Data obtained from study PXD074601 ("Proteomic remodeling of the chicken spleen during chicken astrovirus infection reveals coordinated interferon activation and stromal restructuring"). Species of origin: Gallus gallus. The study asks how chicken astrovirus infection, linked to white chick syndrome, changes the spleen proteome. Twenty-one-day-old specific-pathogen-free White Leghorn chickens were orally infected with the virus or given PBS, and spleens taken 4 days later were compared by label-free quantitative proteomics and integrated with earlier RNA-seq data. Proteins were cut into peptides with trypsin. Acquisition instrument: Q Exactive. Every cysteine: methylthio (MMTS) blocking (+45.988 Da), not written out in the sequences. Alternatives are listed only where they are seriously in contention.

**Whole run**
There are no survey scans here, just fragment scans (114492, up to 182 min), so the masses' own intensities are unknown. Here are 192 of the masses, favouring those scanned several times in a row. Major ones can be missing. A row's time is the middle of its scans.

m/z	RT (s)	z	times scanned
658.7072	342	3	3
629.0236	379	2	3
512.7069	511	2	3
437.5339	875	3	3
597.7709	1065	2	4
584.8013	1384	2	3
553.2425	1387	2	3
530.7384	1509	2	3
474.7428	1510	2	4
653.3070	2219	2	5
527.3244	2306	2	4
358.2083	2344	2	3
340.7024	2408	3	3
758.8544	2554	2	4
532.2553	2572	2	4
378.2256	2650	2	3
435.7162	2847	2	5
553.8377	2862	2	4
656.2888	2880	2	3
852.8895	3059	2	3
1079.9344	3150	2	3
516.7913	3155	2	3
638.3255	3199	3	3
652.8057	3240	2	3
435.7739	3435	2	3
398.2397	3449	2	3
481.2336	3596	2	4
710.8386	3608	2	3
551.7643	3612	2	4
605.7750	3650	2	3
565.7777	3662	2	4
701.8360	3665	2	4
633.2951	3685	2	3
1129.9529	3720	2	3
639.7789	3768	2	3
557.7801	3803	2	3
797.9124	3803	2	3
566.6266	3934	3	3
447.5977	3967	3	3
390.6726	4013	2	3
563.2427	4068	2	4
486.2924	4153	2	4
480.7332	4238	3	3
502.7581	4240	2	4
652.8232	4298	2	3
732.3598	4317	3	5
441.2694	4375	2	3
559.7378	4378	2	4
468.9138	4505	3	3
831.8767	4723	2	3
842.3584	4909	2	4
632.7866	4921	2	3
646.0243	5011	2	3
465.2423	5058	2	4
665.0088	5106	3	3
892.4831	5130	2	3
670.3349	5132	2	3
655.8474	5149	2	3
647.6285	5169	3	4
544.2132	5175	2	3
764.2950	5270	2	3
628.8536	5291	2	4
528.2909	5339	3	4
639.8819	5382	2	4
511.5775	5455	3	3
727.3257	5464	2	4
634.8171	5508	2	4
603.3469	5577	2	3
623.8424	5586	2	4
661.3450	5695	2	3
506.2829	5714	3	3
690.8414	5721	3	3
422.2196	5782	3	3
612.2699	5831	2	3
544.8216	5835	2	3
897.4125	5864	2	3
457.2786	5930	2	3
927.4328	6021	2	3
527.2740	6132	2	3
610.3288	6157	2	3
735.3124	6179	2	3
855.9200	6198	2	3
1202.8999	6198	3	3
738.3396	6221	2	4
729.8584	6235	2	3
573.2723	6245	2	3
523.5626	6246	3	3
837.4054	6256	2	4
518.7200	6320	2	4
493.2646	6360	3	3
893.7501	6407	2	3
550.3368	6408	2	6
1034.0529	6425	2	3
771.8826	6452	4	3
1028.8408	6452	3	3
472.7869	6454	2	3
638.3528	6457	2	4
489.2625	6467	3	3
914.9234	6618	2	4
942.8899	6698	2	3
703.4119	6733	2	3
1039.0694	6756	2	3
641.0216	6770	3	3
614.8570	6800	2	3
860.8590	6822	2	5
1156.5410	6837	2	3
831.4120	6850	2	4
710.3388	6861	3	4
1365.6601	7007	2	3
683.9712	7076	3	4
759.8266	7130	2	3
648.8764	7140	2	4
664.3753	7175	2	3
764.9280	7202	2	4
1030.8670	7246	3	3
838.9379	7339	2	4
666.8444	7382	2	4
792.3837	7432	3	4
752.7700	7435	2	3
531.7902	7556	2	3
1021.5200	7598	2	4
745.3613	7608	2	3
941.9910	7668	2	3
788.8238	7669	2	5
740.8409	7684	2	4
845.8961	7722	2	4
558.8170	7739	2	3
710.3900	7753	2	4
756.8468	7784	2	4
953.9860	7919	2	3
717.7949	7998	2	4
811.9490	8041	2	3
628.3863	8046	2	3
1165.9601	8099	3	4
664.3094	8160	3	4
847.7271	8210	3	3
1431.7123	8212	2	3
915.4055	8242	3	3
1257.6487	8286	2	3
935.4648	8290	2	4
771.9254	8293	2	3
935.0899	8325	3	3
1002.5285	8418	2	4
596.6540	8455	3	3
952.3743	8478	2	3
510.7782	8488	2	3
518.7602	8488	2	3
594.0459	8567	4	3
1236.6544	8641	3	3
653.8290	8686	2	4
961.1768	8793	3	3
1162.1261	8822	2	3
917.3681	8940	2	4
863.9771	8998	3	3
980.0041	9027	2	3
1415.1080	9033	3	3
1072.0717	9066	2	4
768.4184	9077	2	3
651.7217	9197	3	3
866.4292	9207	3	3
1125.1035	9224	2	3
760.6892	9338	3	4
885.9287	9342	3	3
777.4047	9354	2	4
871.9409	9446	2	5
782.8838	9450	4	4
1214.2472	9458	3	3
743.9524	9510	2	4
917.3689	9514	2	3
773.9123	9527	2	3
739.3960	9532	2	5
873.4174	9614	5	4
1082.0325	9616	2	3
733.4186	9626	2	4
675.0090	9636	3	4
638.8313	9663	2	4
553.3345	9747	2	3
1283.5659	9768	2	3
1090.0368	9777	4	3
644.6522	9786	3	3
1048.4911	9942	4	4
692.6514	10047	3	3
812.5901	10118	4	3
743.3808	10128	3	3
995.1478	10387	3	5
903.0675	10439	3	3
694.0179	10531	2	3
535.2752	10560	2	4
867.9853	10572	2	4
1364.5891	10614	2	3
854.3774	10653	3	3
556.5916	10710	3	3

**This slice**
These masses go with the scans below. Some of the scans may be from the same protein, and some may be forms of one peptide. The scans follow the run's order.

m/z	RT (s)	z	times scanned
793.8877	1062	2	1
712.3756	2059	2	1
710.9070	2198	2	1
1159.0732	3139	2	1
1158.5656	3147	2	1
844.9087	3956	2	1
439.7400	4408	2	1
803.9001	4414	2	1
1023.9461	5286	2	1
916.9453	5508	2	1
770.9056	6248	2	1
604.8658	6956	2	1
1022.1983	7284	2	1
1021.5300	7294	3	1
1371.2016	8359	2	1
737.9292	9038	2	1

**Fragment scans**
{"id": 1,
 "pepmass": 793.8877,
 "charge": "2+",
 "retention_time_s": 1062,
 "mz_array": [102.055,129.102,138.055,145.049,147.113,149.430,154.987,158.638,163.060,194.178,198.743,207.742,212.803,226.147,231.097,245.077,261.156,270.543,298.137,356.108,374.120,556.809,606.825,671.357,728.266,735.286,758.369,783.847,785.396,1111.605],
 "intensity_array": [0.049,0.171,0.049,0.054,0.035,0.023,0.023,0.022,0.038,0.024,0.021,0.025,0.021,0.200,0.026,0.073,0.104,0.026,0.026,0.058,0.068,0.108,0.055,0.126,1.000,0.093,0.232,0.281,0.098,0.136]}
Explained peaks: {"758.369": "y(7)", "129.102": "y(1)-H2O", "1111.605": "y(10)", "671.357": "y(12)++", "261.156": "y(2)", "245.077": "b(2)", "374.120": "b(3)", "356.108": "b(3)-H2O", "606.825": "y(11)++", "102.055": "a(1)", "147.113": "y(1)", "298.137": "PEA internal"}
Plausible peptides:
* EDETPKKPEAAENK at M+1 (90%)
From: Jupiter microtubule associated homolog 2 (A0A8V0Z3F8)

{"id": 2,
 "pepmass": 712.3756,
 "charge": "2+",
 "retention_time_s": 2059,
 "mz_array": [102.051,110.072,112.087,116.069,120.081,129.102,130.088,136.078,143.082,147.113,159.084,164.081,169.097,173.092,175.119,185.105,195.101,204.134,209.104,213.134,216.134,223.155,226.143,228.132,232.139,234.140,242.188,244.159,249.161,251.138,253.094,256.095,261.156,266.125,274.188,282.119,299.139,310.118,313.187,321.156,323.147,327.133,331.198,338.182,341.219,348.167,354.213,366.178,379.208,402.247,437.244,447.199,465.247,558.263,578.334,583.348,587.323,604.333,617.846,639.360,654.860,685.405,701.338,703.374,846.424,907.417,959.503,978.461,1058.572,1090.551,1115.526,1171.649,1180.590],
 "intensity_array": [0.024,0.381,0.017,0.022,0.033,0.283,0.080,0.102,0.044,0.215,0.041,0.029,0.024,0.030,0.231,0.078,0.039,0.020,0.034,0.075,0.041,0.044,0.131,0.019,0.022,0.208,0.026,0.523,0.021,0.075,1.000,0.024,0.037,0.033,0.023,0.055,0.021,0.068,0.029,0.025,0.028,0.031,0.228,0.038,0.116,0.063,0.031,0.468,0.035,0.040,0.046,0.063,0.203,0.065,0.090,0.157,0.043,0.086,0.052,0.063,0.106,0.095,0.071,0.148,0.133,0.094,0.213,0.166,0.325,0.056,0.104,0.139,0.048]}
Explained peaks: {"253.094": "b(2)", "366.178": "b(3)", "110.072": "immonium H", "1058.572": "y(9)", "129.102": "y(1)-H2O", "147.113": "y(1)", "959.503": "y(8)", "465.247": "b(4)", "703.374": "precursor-H2O++", "1171.649": "y(10)", "846.424": "y(7)", "654.860": "y(11)++", "578.334": "b(5)", "130.088": "y(1)-NH3", "348.167": "b(3)-H2O", "1180.590": "b(10)", "338.182": "a(3)", "242.188": "LK internal"}
Plausible peptides:
* DHIVLKEDETPK (99%)
From: Jupiter microtubule associated homolog 2 (A0A8V0Z3F8)

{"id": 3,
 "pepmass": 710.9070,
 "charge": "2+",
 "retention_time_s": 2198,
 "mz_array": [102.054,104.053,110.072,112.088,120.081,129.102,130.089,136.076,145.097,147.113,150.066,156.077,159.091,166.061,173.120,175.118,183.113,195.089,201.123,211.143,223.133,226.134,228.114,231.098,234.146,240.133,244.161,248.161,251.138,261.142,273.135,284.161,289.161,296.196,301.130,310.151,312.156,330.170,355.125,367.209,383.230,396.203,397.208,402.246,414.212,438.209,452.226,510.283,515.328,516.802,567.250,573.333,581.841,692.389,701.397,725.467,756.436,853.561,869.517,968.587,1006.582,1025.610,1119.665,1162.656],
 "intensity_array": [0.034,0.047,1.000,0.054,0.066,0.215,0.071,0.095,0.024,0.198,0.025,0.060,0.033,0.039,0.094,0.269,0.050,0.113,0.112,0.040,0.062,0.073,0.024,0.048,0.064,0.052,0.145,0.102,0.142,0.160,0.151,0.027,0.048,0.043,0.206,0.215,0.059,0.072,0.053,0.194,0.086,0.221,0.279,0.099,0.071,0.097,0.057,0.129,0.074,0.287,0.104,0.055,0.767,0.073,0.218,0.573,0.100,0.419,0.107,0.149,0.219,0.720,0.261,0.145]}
Explained peaks: {"110.072": "immonium H", "581.841": "y(10)++", "1025.610": "y(9)", "725.467": "y(6)", "853.561": "y(7)", "175.118": "y(1)", "701.397": "precursor-H2O++", "968.587": "y(8)", "1162.656": "y(10)", "195.089": "HG internal", "201.123": "SI internal", "567.250": "b(6)", "402.246": "y(3)", "438.209": "HGDK internal", "515.328": "y(4)", "452.226": "b(5)", "112.088": "immonium R-NH3", "240.133": "b(3)-H2O", "183.113": "SI-H2O internal", "289.161": "y(2)", "211.143": "PI internal"}
Plausible peptides:
* GSIHGDKPIIINR at M+1 (99%)
From: Pro-interleukin-16 (IL-16, Q70XC4)

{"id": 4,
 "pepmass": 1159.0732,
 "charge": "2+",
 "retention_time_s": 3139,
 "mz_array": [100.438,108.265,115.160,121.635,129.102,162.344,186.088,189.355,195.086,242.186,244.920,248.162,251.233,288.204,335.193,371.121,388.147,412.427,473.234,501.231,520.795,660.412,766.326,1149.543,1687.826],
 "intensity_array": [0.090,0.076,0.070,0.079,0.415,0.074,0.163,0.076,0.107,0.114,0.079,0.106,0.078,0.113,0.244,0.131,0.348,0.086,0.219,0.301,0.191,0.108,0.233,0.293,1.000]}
Explained peaks: {"1687.826": "y(16)", "129.102": "y(1)-H2O", "388.147": "b(4)", "501.231": "b(5)", "335.193": "y(3)", "473.234": "a(5)", "186.088": "b(2)", "371.121": "b(4)-NH3", "242.186": "LK internal", "248.162": "y(2)"}
Plausible peptides:
* ANSDLKPQADQSPSDLQSVSTK at M+1 (90%)
From: Pro-interleukin-16 (IL-16, Q70XC4)

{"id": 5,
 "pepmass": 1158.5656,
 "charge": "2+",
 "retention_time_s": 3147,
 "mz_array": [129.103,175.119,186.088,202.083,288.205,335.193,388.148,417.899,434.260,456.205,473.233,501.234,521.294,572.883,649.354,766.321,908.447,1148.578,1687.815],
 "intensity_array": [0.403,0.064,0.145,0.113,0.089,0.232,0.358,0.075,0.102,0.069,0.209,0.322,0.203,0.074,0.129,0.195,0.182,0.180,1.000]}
Explained peaks: {"1687.815": "y(16)", "129.103": "y(1)-H2O", "388.148": "b(4)", "501.234": "b(5)", "335.193": "y(3)", "473.233": "a(5)", "521.294": "y(5)", "908.447": "y(17)++", "1148.578": "y(11)", "186.088": "b(2)", "649.354": "y(6)", "202.083": "NS internal", "434.260": "y(4)"}
Plausible peptides:
* ANSDLKPQADQSPSDLQSVSTK (90%)
From: Pro-interleukin-16 (IL-16, Q70XC4)

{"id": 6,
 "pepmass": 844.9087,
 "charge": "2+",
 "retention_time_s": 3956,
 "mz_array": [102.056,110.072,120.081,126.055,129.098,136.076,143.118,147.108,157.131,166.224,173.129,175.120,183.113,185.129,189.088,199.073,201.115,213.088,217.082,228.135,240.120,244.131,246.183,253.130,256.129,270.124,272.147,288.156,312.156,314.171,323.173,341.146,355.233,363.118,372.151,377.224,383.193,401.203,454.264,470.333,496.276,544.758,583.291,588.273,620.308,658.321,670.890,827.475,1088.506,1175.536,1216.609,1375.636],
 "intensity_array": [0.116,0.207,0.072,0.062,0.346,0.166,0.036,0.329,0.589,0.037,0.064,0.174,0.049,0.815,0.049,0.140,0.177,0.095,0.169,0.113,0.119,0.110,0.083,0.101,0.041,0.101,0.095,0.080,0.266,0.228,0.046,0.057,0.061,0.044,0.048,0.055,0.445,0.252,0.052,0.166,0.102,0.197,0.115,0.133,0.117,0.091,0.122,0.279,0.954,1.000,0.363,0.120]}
Explained peaks: {"1175.536": "y(10)", "1088.506": "y(9)", "185.129": "b(2)", "157.131": "a(2)", "383.193": "b(4)-H2O", "401.203": "b(4)", "314.171": "b(3)", "544.758": "y(9)++", "217.082": "ES internal", "199.073": "ES-H2O internal", "588.273": "y(10)++", "620.308": "y(5)", "102.056": "immonium E", "496.276": "b(5)-H2O", "213.088": "PD internal", "246.183": "y(2)", "288.156": "SIS internal", "341.146": "PDQ internal", "377.224": "y(3)", "189.088": "ES-CO internal", "372.151": "DQQ internal"}
Plausible peptides:
* ALESISPDQQNEMVK (99%)
From: Pumilio 2 (pum2, Q2VB18)

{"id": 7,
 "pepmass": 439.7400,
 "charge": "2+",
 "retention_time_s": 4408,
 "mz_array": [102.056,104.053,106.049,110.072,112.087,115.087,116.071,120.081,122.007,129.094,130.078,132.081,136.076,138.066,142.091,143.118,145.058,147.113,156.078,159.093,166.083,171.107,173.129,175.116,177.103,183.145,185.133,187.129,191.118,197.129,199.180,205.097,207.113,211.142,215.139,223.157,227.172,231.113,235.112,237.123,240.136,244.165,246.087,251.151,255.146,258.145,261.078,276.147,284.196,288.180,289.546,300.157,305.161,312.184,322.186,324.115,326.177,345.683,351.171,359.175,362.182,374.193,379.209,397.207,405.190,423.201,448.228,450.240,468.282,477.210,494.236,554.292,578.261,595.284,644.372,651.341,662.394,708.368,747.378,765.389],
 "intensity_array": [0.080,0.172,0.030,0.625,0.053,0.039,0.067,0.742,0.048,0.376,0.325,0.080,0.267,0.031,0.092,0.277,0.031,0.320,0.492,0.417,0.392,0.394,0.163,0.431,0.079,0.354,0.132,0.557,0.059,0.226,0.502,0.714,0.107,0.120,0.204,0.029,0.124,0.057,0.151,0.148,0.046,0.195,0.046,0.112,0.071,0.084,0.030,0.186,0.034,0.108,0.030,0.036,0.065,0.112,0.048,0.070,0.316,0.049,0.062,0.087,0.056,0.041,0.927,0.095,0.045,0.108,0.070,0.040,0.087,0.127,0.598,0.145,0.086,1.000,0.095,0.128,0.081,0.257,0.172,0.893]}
Explained peaks: {"595.284": "y(5)", "379.209": "y(3)", "765.389": "y(7)", "120.081": "immonium F", "494.236": "y(4)", "175.116": "y(1)", "143.118": "a(2)", "708.368": "y(6)", "747.378": "y(7)-H2O", "477.210": "y(4)-NH3", "578.261": "y(5)-NH3", "305.161": "y(2)-NH3", "362.182": "y(3)-NH3", "112.087": "immonium R-NH3", "345.683": "y(6)-H2O++", "322.186": "y(2)", "374.193": "y(7)-H2O++", "284.196": "b(3)"}
Plausible peptides:
* LGLTDGFR (99%)
From: ASW (Wpkci-8, Q9I870)

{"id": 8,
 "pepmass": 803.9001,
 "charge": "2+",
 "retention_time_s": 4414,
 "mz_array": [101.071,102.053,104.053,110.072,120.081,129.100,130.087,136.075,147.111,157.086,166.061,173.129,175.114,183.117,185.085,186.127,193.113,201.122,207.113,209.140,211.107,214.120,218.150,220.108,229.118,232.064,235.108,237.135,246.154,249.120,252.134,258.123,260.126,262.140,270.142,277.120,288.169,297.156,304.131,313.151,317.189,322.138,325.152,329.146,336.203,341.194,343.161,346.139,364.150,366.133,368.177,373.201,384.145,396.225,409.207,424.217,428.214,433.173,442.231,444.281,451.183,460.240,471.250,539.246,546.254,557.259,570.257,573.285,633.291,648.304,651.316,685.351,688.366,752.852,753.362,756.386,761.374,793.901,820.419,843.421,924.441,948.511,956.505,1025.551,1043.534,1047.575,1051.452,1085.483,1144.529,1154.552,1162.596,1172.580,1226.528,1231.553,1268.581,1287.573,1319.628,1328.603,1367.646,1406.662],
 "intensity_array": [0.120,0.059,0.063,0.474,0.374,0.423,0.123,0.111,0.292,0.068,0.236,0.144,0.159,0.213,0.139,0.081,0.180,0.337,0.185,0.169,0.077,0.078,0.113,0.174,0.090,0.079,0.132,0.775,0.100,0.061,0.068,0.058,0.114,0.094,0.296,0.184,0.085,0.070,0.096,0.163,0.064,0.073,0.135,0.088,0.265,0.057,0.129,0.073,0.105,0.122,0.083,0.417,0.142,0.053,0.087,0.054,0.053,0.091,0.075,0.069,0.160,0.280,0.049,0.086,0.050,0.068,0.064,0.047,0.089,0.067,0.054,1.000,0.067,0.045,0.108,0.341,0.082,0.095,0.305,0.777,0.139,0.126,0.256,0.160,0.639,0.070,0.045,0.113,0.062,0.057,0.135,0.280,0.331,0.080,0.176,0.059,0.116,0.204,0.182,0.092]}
Explained peaks: {"685.351": "y(6)", "843.421": "y(8)", "1043.534": "y(10)", "129.100": "y(1)-H2O", "120.081": "immonium F", "756.386": "y(7)", "201.122": "b(2)", "270.142": "b(3)-H2O", "147.111": "y(1)", "460.240": "y(4)", "1172.580": "y(11)", "956.505": "y(9)", "313.151": "PQS internal", "451.183": "SSFE internal", "173.129": "a(2)", "130.087": "y(1)-NH3", "101.071": "immonium Q", "1319.628": "y(12)", "364.150": "SFE internal", "1406.662": "y(13)", "633.291": "b(6)-H2O", "539.246": "PQSPE internal", "442.231": "y(4)-H2O", "346.139": "SFE-H2O internal", "322.138": "SSF internal", "297.156": "APQ internal", "102.053": "immonium E", "1154.552": "y(11)-H2O", "651.316": "y(12)-H2O++", "546.254": "b(5)-H2O"}
Plausible peptides:
* ISSFESLSAPQSPEK (99%)
From: Pro-interleukin-16 (IL-16, Q70XC4)

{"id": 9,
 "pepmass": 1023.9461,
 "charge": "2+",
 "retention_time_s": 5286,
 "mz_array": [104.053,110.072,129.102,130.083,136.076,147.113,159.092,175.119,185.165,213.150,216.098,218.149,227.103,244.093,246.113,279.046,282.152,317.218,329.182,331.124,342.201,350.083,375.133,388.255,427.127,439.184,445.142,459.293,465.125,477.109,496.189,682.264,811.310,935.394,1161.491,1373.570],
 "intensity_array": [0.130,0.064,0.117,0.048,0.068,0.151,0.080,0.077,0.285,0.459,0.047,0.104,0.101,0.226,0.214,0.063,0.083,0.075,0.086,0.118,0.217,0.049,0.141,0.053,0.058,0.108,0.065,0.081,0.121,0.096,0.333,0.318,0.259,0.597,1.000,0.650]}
Explained peaks: {"1161.491": "y(11)", "1373.570": "y(13)", "935.394": "y(9)", "185.165": "a(2)", "244.093": "NE internal", "147.113": "y(1)", "375.133": "MNE internal", "104.053": "immonium M", "331.124": "NES internal", "129.102": "y(1)-H2O", "439.184": "PDPE internal", "227.103": "PE internal", "477.109": "PDCD internal", "459.293": "y(5)", "317.218": "y(3)", "388.255": "y(4)", "216.098": "NE-CO internal"}
Plausible peptides:
* VLMNESPDPEPDCDAAAVK (90%)
From: Trafficking protein particle complex subunit 11 (TRAPPC11, Q5ZI89)

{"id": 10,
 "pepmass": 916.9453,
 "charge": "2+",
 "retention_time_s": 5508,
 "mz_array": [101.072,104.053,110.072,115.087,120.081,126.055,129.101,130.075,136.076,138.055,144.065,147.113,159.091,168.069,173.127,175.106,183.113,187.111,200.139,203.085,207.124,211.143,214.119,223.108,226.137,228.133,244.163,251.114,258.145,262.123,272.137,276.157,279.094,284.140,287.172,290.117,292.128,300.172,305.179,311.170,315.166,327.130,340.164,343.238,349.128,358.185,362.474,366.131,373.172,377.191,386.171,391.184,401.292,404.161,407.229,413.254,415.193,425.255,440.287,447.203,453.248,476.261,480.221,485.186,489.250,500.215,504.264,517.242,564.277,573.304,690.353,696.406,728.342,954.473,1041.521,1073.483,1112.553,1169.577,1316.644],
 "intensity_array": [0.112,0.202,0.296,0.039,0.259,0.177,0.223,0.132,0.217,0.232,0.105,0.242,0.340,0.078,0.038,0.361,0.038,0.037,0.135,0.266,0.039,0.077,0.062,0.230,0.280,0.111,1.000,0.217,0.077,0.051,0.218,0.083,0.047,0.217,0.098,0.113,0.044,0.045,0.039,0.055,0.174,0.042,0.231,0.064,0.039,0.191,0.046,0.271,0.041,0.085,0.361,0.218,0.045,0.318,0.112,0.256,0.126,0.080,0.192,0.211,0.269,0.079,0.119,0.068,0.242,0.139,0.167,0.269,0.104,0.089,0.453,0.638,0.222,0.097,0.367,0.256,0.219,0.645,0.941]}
Explained peaks: {"244.163": "y(2)", "1316.644": "y(12)", "1169.577": "y(11)", "696.406": "y(6)", "1041.521": "y(9)", "404.161": "b(4)", "453.248": "PQNL internal", "517.242": "b(5)", "203.085": "b(2)", "120.081": "immonium F", "147.113": "y(1)", "489.250": "a(5)", "340.164": "PQN internal", "129.101": "y(1)-H2O", "1112.553": "y(10)", "104.053": "immonium M", "315.166": "SNI internal", "500.215": "b(5)-NH3", "290.117": "b(3)", "101.072": "immonium Q", "954.473": "y(8)", "262.123": "a(3)"}
Plausible peptides:
* MASNIFGASEEPQNLPK (99%)
From: Jupiter microtubule associated homolog 2 (A0A8V0Z3F8)

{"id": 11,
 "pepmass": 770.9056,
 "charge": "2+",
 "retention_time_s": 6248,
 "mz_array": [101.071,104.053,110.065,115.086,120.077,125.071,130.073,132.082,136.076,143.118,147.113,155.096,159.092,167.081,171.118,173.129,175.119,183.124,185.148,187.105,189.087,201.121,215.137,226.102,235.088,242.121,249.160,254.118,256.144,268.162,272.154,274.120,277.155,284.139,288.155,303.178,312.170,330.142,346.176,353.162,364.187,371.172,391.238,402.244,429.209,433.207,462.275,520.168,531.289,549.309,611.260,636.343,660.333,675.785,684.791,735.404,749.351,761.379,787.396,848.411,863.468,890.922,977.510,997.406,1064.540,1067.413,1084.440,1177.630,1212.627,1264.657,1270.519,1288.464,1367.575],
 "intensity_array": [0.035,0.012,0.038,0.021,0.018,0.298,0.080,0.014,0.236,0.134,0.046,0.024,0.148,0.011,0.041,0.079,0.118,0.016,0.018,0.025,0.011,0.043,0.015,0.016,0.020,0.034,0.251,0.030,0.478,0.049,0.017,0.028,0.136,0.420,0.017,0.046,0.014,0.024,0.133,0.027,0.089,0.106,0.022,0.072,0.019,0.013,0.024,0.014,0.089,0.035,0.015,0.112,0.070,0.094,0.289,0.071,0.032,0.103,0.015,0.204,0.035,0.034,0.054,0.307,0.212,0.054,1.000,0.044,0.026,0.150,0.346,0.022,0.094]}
Explained peaks: {"249.160": "a(2)", "136.076": "immonium Y", "1064.540": "y(10)", "1264.657": "y(12)", "277.155": "b(2)", "346.176": "b(3)-H2O", "636.343": "y(6)", "364.187": "b(3)", "735.404": "y(7)", "660.333": "b(6)-H2O", "977.510": "y(9)", "147.113": "y(1)", "1177.630": "y(11)", "101.071": "immonium Q", "863.468": "y(8)", "549.309": "y(5)", "462.275": "y(4)", "330.142": "SNQ internal", "391.238": "y(3)", "429.209": "SNQV internal", "288.155": "SIS internal", "104.053": "immonium M"}
Plausible peptides:
* IYSISNQVSSALMK (99%)
From: Pro-interleukin-16 (IL-16, Q70XC4)
Probably co-isolated: GLPWSCSTEEVQR, 2+, precursor 769.34. Ions: y(1) 175.119, y(2) 303.178, y(3) 402.244, y(4) 531.289, y(6) 761.379, y(7) 848.411, y(8) 997.406, y(9) 1084.440, y(10) 1270.519, y(11) 1367.575

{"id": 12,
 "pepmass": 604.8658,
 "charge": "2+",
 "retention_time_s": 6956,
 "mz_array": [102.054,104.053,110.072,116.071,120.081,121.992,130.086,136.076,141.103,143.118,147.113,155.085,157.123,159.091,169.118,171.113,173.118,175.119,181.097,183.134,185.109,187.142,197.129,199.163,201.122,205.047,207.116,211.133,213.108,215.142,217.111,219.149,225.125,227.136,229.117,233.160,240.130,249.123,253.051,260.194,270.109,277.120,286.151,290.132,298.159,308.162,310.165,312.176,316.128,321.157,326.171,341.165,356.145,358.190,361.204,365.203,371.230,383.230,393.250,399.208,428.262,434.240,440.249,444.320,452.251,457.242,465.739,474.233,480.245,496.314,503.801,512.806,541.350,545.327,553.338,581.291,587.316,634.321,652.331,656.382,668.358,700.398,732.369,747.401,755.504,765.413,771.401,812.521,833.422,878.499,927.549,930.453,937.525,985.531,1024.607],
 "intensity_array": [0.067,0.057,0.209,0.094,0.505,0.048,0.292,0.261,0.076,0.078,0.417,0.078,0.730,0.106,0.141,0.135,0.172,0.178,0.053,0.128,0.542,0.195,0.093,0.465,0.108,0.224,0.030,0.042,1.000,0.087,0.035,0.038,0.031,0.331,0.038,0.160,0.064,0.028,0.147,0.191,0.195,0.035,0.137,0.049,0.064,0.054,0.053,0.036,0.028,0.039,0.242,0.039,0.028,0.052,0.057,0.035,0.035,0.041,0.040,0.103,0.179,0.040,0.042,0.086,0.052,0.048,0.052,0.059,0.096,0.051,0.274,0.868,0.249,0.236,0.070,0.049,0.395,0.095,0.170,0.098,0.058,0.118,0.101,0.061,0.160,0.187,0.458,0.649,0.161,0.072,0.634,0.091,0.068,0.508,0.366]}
Explained peaks: {"512.806": "y(10)++", "812.521": "y(8)", "927.549": "y(9)", "147.113": "y(1)", "1024.607": "y(10)", "130.086": "y(1)-NH3", "503.801": "y(10)-H2O++", "326.171": "LPD internal", "270.109": "PDG internal", "260.194": "y(2)", "765.413": "b(8)", "755.504": "y(7)", "480.245": "PDGPI internal", "444.320": "y(4)", "747.401": "b(8)-H2O", "496.314": "PITAI internal", "581.291": "PDGPIT internal", "383.230": "PITA internal"}
Plausible peptides:
* ALPDGPITAIIK (99%)
From: Pro-interleukin-16 (IL-16, Q70XC4)

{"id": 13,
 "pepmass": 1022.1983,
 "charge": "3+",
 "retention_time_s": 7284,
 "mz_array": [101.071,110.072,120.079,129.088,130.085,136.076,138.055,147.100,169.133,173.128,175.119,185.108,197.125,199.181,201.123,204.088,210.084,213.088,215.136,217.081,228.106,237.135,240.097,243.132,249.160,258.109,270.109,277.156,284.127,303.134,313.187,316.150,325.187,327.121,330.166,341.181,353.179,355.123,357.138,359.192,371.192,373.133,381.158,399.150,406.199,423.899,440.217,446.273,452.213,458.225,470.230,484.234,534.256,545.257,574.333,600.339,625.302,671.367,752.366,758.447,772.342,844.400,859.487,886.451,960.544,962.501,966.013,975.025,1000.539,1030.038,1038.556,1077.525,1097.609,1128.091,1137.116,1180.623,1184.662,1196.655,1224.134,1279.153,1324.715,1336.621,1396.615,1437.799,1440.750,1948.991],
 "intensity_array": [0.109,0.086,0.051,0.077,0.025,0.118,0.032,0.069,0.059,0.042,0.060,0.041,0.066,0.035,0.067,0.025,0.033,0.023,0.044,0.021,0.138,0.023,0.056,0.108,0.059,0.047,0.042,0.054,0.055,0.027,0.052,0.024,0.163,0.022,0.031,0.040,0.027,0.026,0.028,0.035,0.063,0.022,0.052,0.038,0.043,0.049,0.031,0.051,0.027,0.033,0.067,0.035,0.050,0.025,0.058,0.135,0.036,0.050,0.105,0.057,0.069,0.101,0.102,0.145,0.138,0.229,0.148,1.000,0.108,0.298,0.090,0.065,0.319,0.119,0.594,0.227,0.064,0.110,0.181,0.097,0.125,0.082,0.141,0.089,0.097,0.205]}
Explained peaks: {"975.025": "y(18)++", "1137.116": "y(21)++", "1097.609": "y(10)", "1030.038": "y(19)-H2O++", "1180.623": "y(22)++", "1224.134": "y(23)++", "325.187": "PVQ internal", "966.013": "y(18)-H2O++", "960.544": "y(9)", "1324.715": "y(12)", "1128.091": "y(21)-H2O++", "1196.655": "y(11)", "101.071": "immonium Q", "243.132": "LE internal", "859.487": "y(8)", "1279.153": "y(24)-H2O++", "1437.799": "y(13)", "110.072": "immonium H", "772.342": "b(8)-H2O", "470.230": "b(5)-H2O", "201.123": "SL internal", "371.192": "LEQ internal", "175.119": "y(1)", "574.333": "y(5)", "758.447": "y(7)", "240.097": "EQ-H2O internal", "313.187": "ALQ internal", "446.273": "y(4)", "258.109": "EQ internal", "215.136": "LT internal", "173.128": "SL-CO internal", "270.109": "PGD internal", "341.181": "b(4)-H2O", "399.150": "PGDE internal", "359.192": "b(4)", "458.225": "SLEQ internal", "330.166": "SLE internal", "353.179": "LEQ-H2O internal", "237.135": "VH internal"}
Plausible peptides:
* GTSLEQSSPVQPGDELLQVHTTALQGLTR at M+2 (99%)
From: Pro-interleukin-16 (IL-16, Q70XC4)

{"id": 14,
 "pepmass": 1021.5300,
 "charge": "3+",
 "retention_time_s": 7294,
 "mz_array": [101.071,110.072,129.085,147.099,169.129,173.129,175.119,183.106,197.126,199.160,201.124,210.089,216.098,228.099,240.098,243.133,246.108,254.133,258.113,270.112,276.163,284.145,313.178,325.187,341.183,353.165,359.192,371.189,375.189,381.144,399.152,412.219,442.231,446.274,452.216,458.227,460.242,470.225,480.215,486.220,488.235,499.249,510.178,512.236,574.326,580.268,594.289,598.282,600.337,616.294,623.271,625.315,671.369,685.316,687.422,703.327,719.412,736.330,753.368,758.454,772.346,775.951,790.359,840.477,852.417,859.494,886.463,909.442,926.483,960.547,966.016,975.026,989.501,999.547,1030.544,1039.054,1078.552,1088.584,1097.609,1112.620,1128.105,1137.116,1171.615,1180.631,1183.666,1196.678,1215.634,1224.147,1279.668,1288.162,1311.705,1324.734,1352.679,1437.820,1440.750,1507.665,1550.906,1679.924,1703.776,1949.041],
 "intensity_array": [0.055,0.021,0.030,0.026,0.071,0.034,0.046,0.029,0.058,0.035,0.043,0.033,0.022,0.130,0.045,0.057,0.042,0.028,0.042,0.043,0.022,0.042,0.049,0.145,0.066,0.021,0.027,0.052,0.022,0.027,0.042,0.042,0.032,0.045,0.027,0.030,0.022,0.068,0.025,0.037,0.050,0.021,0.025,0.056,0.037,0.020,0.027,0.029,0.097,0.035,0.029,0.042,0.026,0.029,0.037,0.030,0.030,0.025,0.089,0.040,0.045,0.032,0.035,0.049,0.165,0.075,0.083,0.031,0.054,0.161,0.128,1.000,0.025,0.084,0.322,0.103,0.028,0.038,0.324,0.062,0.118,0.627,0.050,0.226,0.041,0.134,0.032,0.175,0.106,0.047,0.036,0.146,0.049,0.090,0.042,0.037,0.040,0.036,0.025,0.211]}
Explained peaks: {"975.026": "y(18)++", "1137.116": "y(21)++", "1097.609": "y(10)", "1030.544": "y(19)-NH3++", "1180.631": "y(22)++", "1949.041": "y(18)", "1224.147": "y(23)++", "960.547": "y(9)", "1324.734": "y(12)", "325.187": "PVQ internal", "1196.678": "y(11)", "228.099": "b(3)-H2O", "966.016": "y(18)-H2O++", "1128.105": "y(21)-H2O++", "1279.668": "y(24)-NH3++", "1039.054": "y(19)++", "1437.820": "y(13)", "859.494": "y(8)", "470.225": "b(5)-H2O", "341.183": "b(4)-H2O", "197.126": "PV internal", "243.133": "LE internal", "512.236": "PGDEL internal", "101.071": "immonium Q", "488.235": "b(5)", "1171.615": "y(22)-H2O++", "840.477": "y(15)++", "1288.162": "y(24)++", "175.119": "y(1)", "446.274": "y(4)", "772.346": "b(8)-H2O", "201.124": "SL internal", "412.219": "SPVQ internal", "399.152": "PGDE internal", "625.315": "PGDELL internal", "246.108": "b(3)", "758.454": "y(7)", "1550.906": "y(14)", "1088.584": "y(20)++", "687.422": "y(6)", "574.326": "y(5)", "1679.924": "y(15)", "616.294": "b(6)", "790.359": "b(8)", "173.129": "SL-CO internal", "775.951": "y(14)++", "1215.634": "y(23)-NH3++", "458.227": "SLEQ internal", "719.412": "y(13)++", "703.327": "b(7)", "685.316": "b(7)-H2O", "598.282": "b(6)-H2O", "359.192": "b(4)", "594.289": "PVQPGD internal", "216.098": "QS internal", "276.163": "y(2)", "460.242": "a(5)", "110.072": "immonium H"}
Plausible peptides:
* GTSLEQSSPVQPGDELLQVHTTALQGLTR (99%)
From: Pro-interleukin-16 (IL-16, Q70XC4)

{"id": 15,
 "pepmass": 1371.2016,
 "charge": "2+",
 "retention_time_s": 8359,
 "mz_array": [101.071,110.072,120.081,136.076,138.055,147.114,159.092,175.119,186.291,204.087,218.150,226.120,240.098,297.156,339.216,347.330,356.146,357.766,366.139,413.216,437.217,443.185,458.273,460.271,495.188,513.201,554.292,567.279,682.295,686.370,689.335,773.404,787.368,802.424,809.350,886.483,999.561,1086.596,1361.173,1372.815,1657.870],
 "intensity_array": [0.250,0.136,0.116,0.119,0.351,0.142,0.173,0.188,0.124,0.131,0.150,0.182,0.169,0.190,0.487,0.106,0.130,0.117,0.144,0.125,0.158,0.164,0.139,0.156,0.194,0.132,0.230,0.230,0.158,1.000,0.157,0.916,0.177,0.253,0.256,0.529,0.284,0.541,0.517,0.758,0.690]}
Explained peaks: {"686.370": "y(6)", "773.404": "y(7)", "1657.870": "y(16)", "1086.596": "y(10)", "886.483": "y(8)", "999.561": "y(9)", "809.350": "b(8)-NH3", "101.071": "a(1)", "554.292": "PQASAV internal", "297.156": "PQA internal", "240.098": "b(2)-H2O", "443.185": "b(4)", "460.271": "y(4)", "218.150": "y(2)", "147.114": "y(1)", "513.201": "b(5)-NH3", "356.146": "PEE internal"}
Plausible peptides:
* QEQGSPQASAVSGQSVISLLSPEELAK at M+1 (85%)
From: Pro-interleukin-16 (IL-16, Q70XC4)

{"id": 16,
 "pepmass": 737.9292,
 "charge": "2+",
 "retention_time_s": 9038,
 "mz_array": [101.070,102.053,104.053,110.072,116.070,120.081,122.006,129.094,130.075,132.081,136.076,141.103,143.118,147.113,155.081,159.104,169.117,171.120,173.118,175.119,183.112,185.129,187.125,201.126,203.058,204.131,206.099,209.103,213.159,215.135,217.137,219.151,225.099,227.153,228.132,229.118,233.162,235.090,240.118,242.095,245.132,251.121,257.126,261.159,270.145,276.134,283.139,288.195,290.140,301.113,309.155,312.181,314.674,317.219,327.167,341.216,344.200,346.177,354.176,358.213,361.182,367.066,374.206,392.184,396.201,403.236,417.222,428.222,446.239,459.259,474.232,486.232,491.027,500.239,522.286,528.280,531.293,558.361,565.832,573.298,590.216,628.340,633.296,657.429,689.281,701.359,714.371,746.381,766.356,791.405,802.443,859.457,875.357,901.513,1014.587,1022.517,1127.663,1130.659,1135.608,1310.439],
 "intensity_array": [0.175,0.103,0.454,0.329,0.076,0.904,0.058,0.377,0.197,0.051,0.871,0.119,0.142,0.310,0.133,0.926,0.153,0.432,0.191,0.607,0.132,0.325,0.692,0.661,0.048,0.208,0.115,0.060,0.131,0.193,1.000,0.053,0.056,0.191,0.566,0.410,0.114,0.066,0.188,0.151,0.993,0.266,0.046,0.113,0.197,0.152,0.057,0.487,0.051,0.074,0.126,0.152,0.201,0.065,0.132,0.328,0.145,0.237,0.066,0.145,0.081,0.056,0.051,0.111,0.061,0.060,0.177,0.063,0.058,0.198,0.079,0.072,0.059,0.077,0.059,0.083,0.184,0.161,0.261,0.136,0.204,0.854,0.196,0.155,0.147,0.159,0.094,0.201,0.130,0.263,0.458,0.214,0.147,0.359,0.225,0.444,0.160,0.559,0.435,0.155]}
Explained peaks: no assignments
Plausible peptides: not identified
Some peaks fit a peptide that may have been co-isolated: MLVPTQFVGAIIGK, 2+, precursor 737.43. Ions: y(1) 147.113, b(2) 245.132, y(3) 317.219, b(3) 344.200, y(6) 558.361, y(7) 657.429, y(11) 1130.659

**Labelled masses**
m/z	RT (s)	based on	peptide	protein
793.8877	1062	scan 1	EDETPKKPEAAENK at M+1	Jupiter microtubule associated homolog 2 (A0A8V0Z3F8)
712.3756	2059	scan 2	DHIVLKEDETPK	Jupiter microtubule associated homolog 2 (A0A8V0Z3F8)
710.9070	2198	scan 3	GSIHGDKPIIINR at M+1	IL-16
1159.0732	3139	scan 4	ANSDLKPQADQSPSDLQSVSTK at M+1	IL-16
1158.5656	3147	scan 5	ANSDLKPQADQSPSDLQSVSTK	IL-16
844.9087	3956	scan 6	ALESISPDQQNEMVK	pum2
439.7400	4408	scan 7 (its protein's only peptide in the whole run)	LGLTDGFR	Wpkci-8 (rests on one peptide)
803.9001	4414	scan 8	ISSFESLSAPQSPEK	IL-16
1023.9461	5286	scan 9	VLMNESPDPEPDCDAAAVK	TRAPPC11
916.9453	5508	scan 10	MASNIFGASEEPQNLPK	Jupiter microtubule associated homolog 2 (A0A8V0Z3F8)
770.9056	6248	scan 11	IYSISNQVSSALMK	IL-16
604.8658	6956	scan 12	ALPDGPITAIIK	IL-16
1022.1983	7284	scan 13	GTSLEQSSPVQPGDELLQVHTTALQGLTR at M+2	IL-16
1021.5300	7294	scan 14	GTSLEQSSPVQPGDELLQVHTTALQGLTR	IL-16
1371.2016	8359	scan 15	QEQGSPQASAVSGQSVISLLSPEELAK at M+1	IL-16
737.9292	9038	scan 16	no label	-

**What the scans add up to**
- Scans 1, 2 and 10: 3 peptides of Jupiter microtubule associated homolog 2 (A0A8V0Z3F8). These scans cover residues 75-91 and 145-164 of its 220 residues.
- Scans 3, 4, 5, 8, 11, 12, 13, 14 and 15: 7 peptides of Pro-interleukin-16 (IL-16, Q70XC4). These scans cover residues 74-95, 115-129, 258-271, 343-369, 528-540, 544-572 and 581-592 of its 607 residues.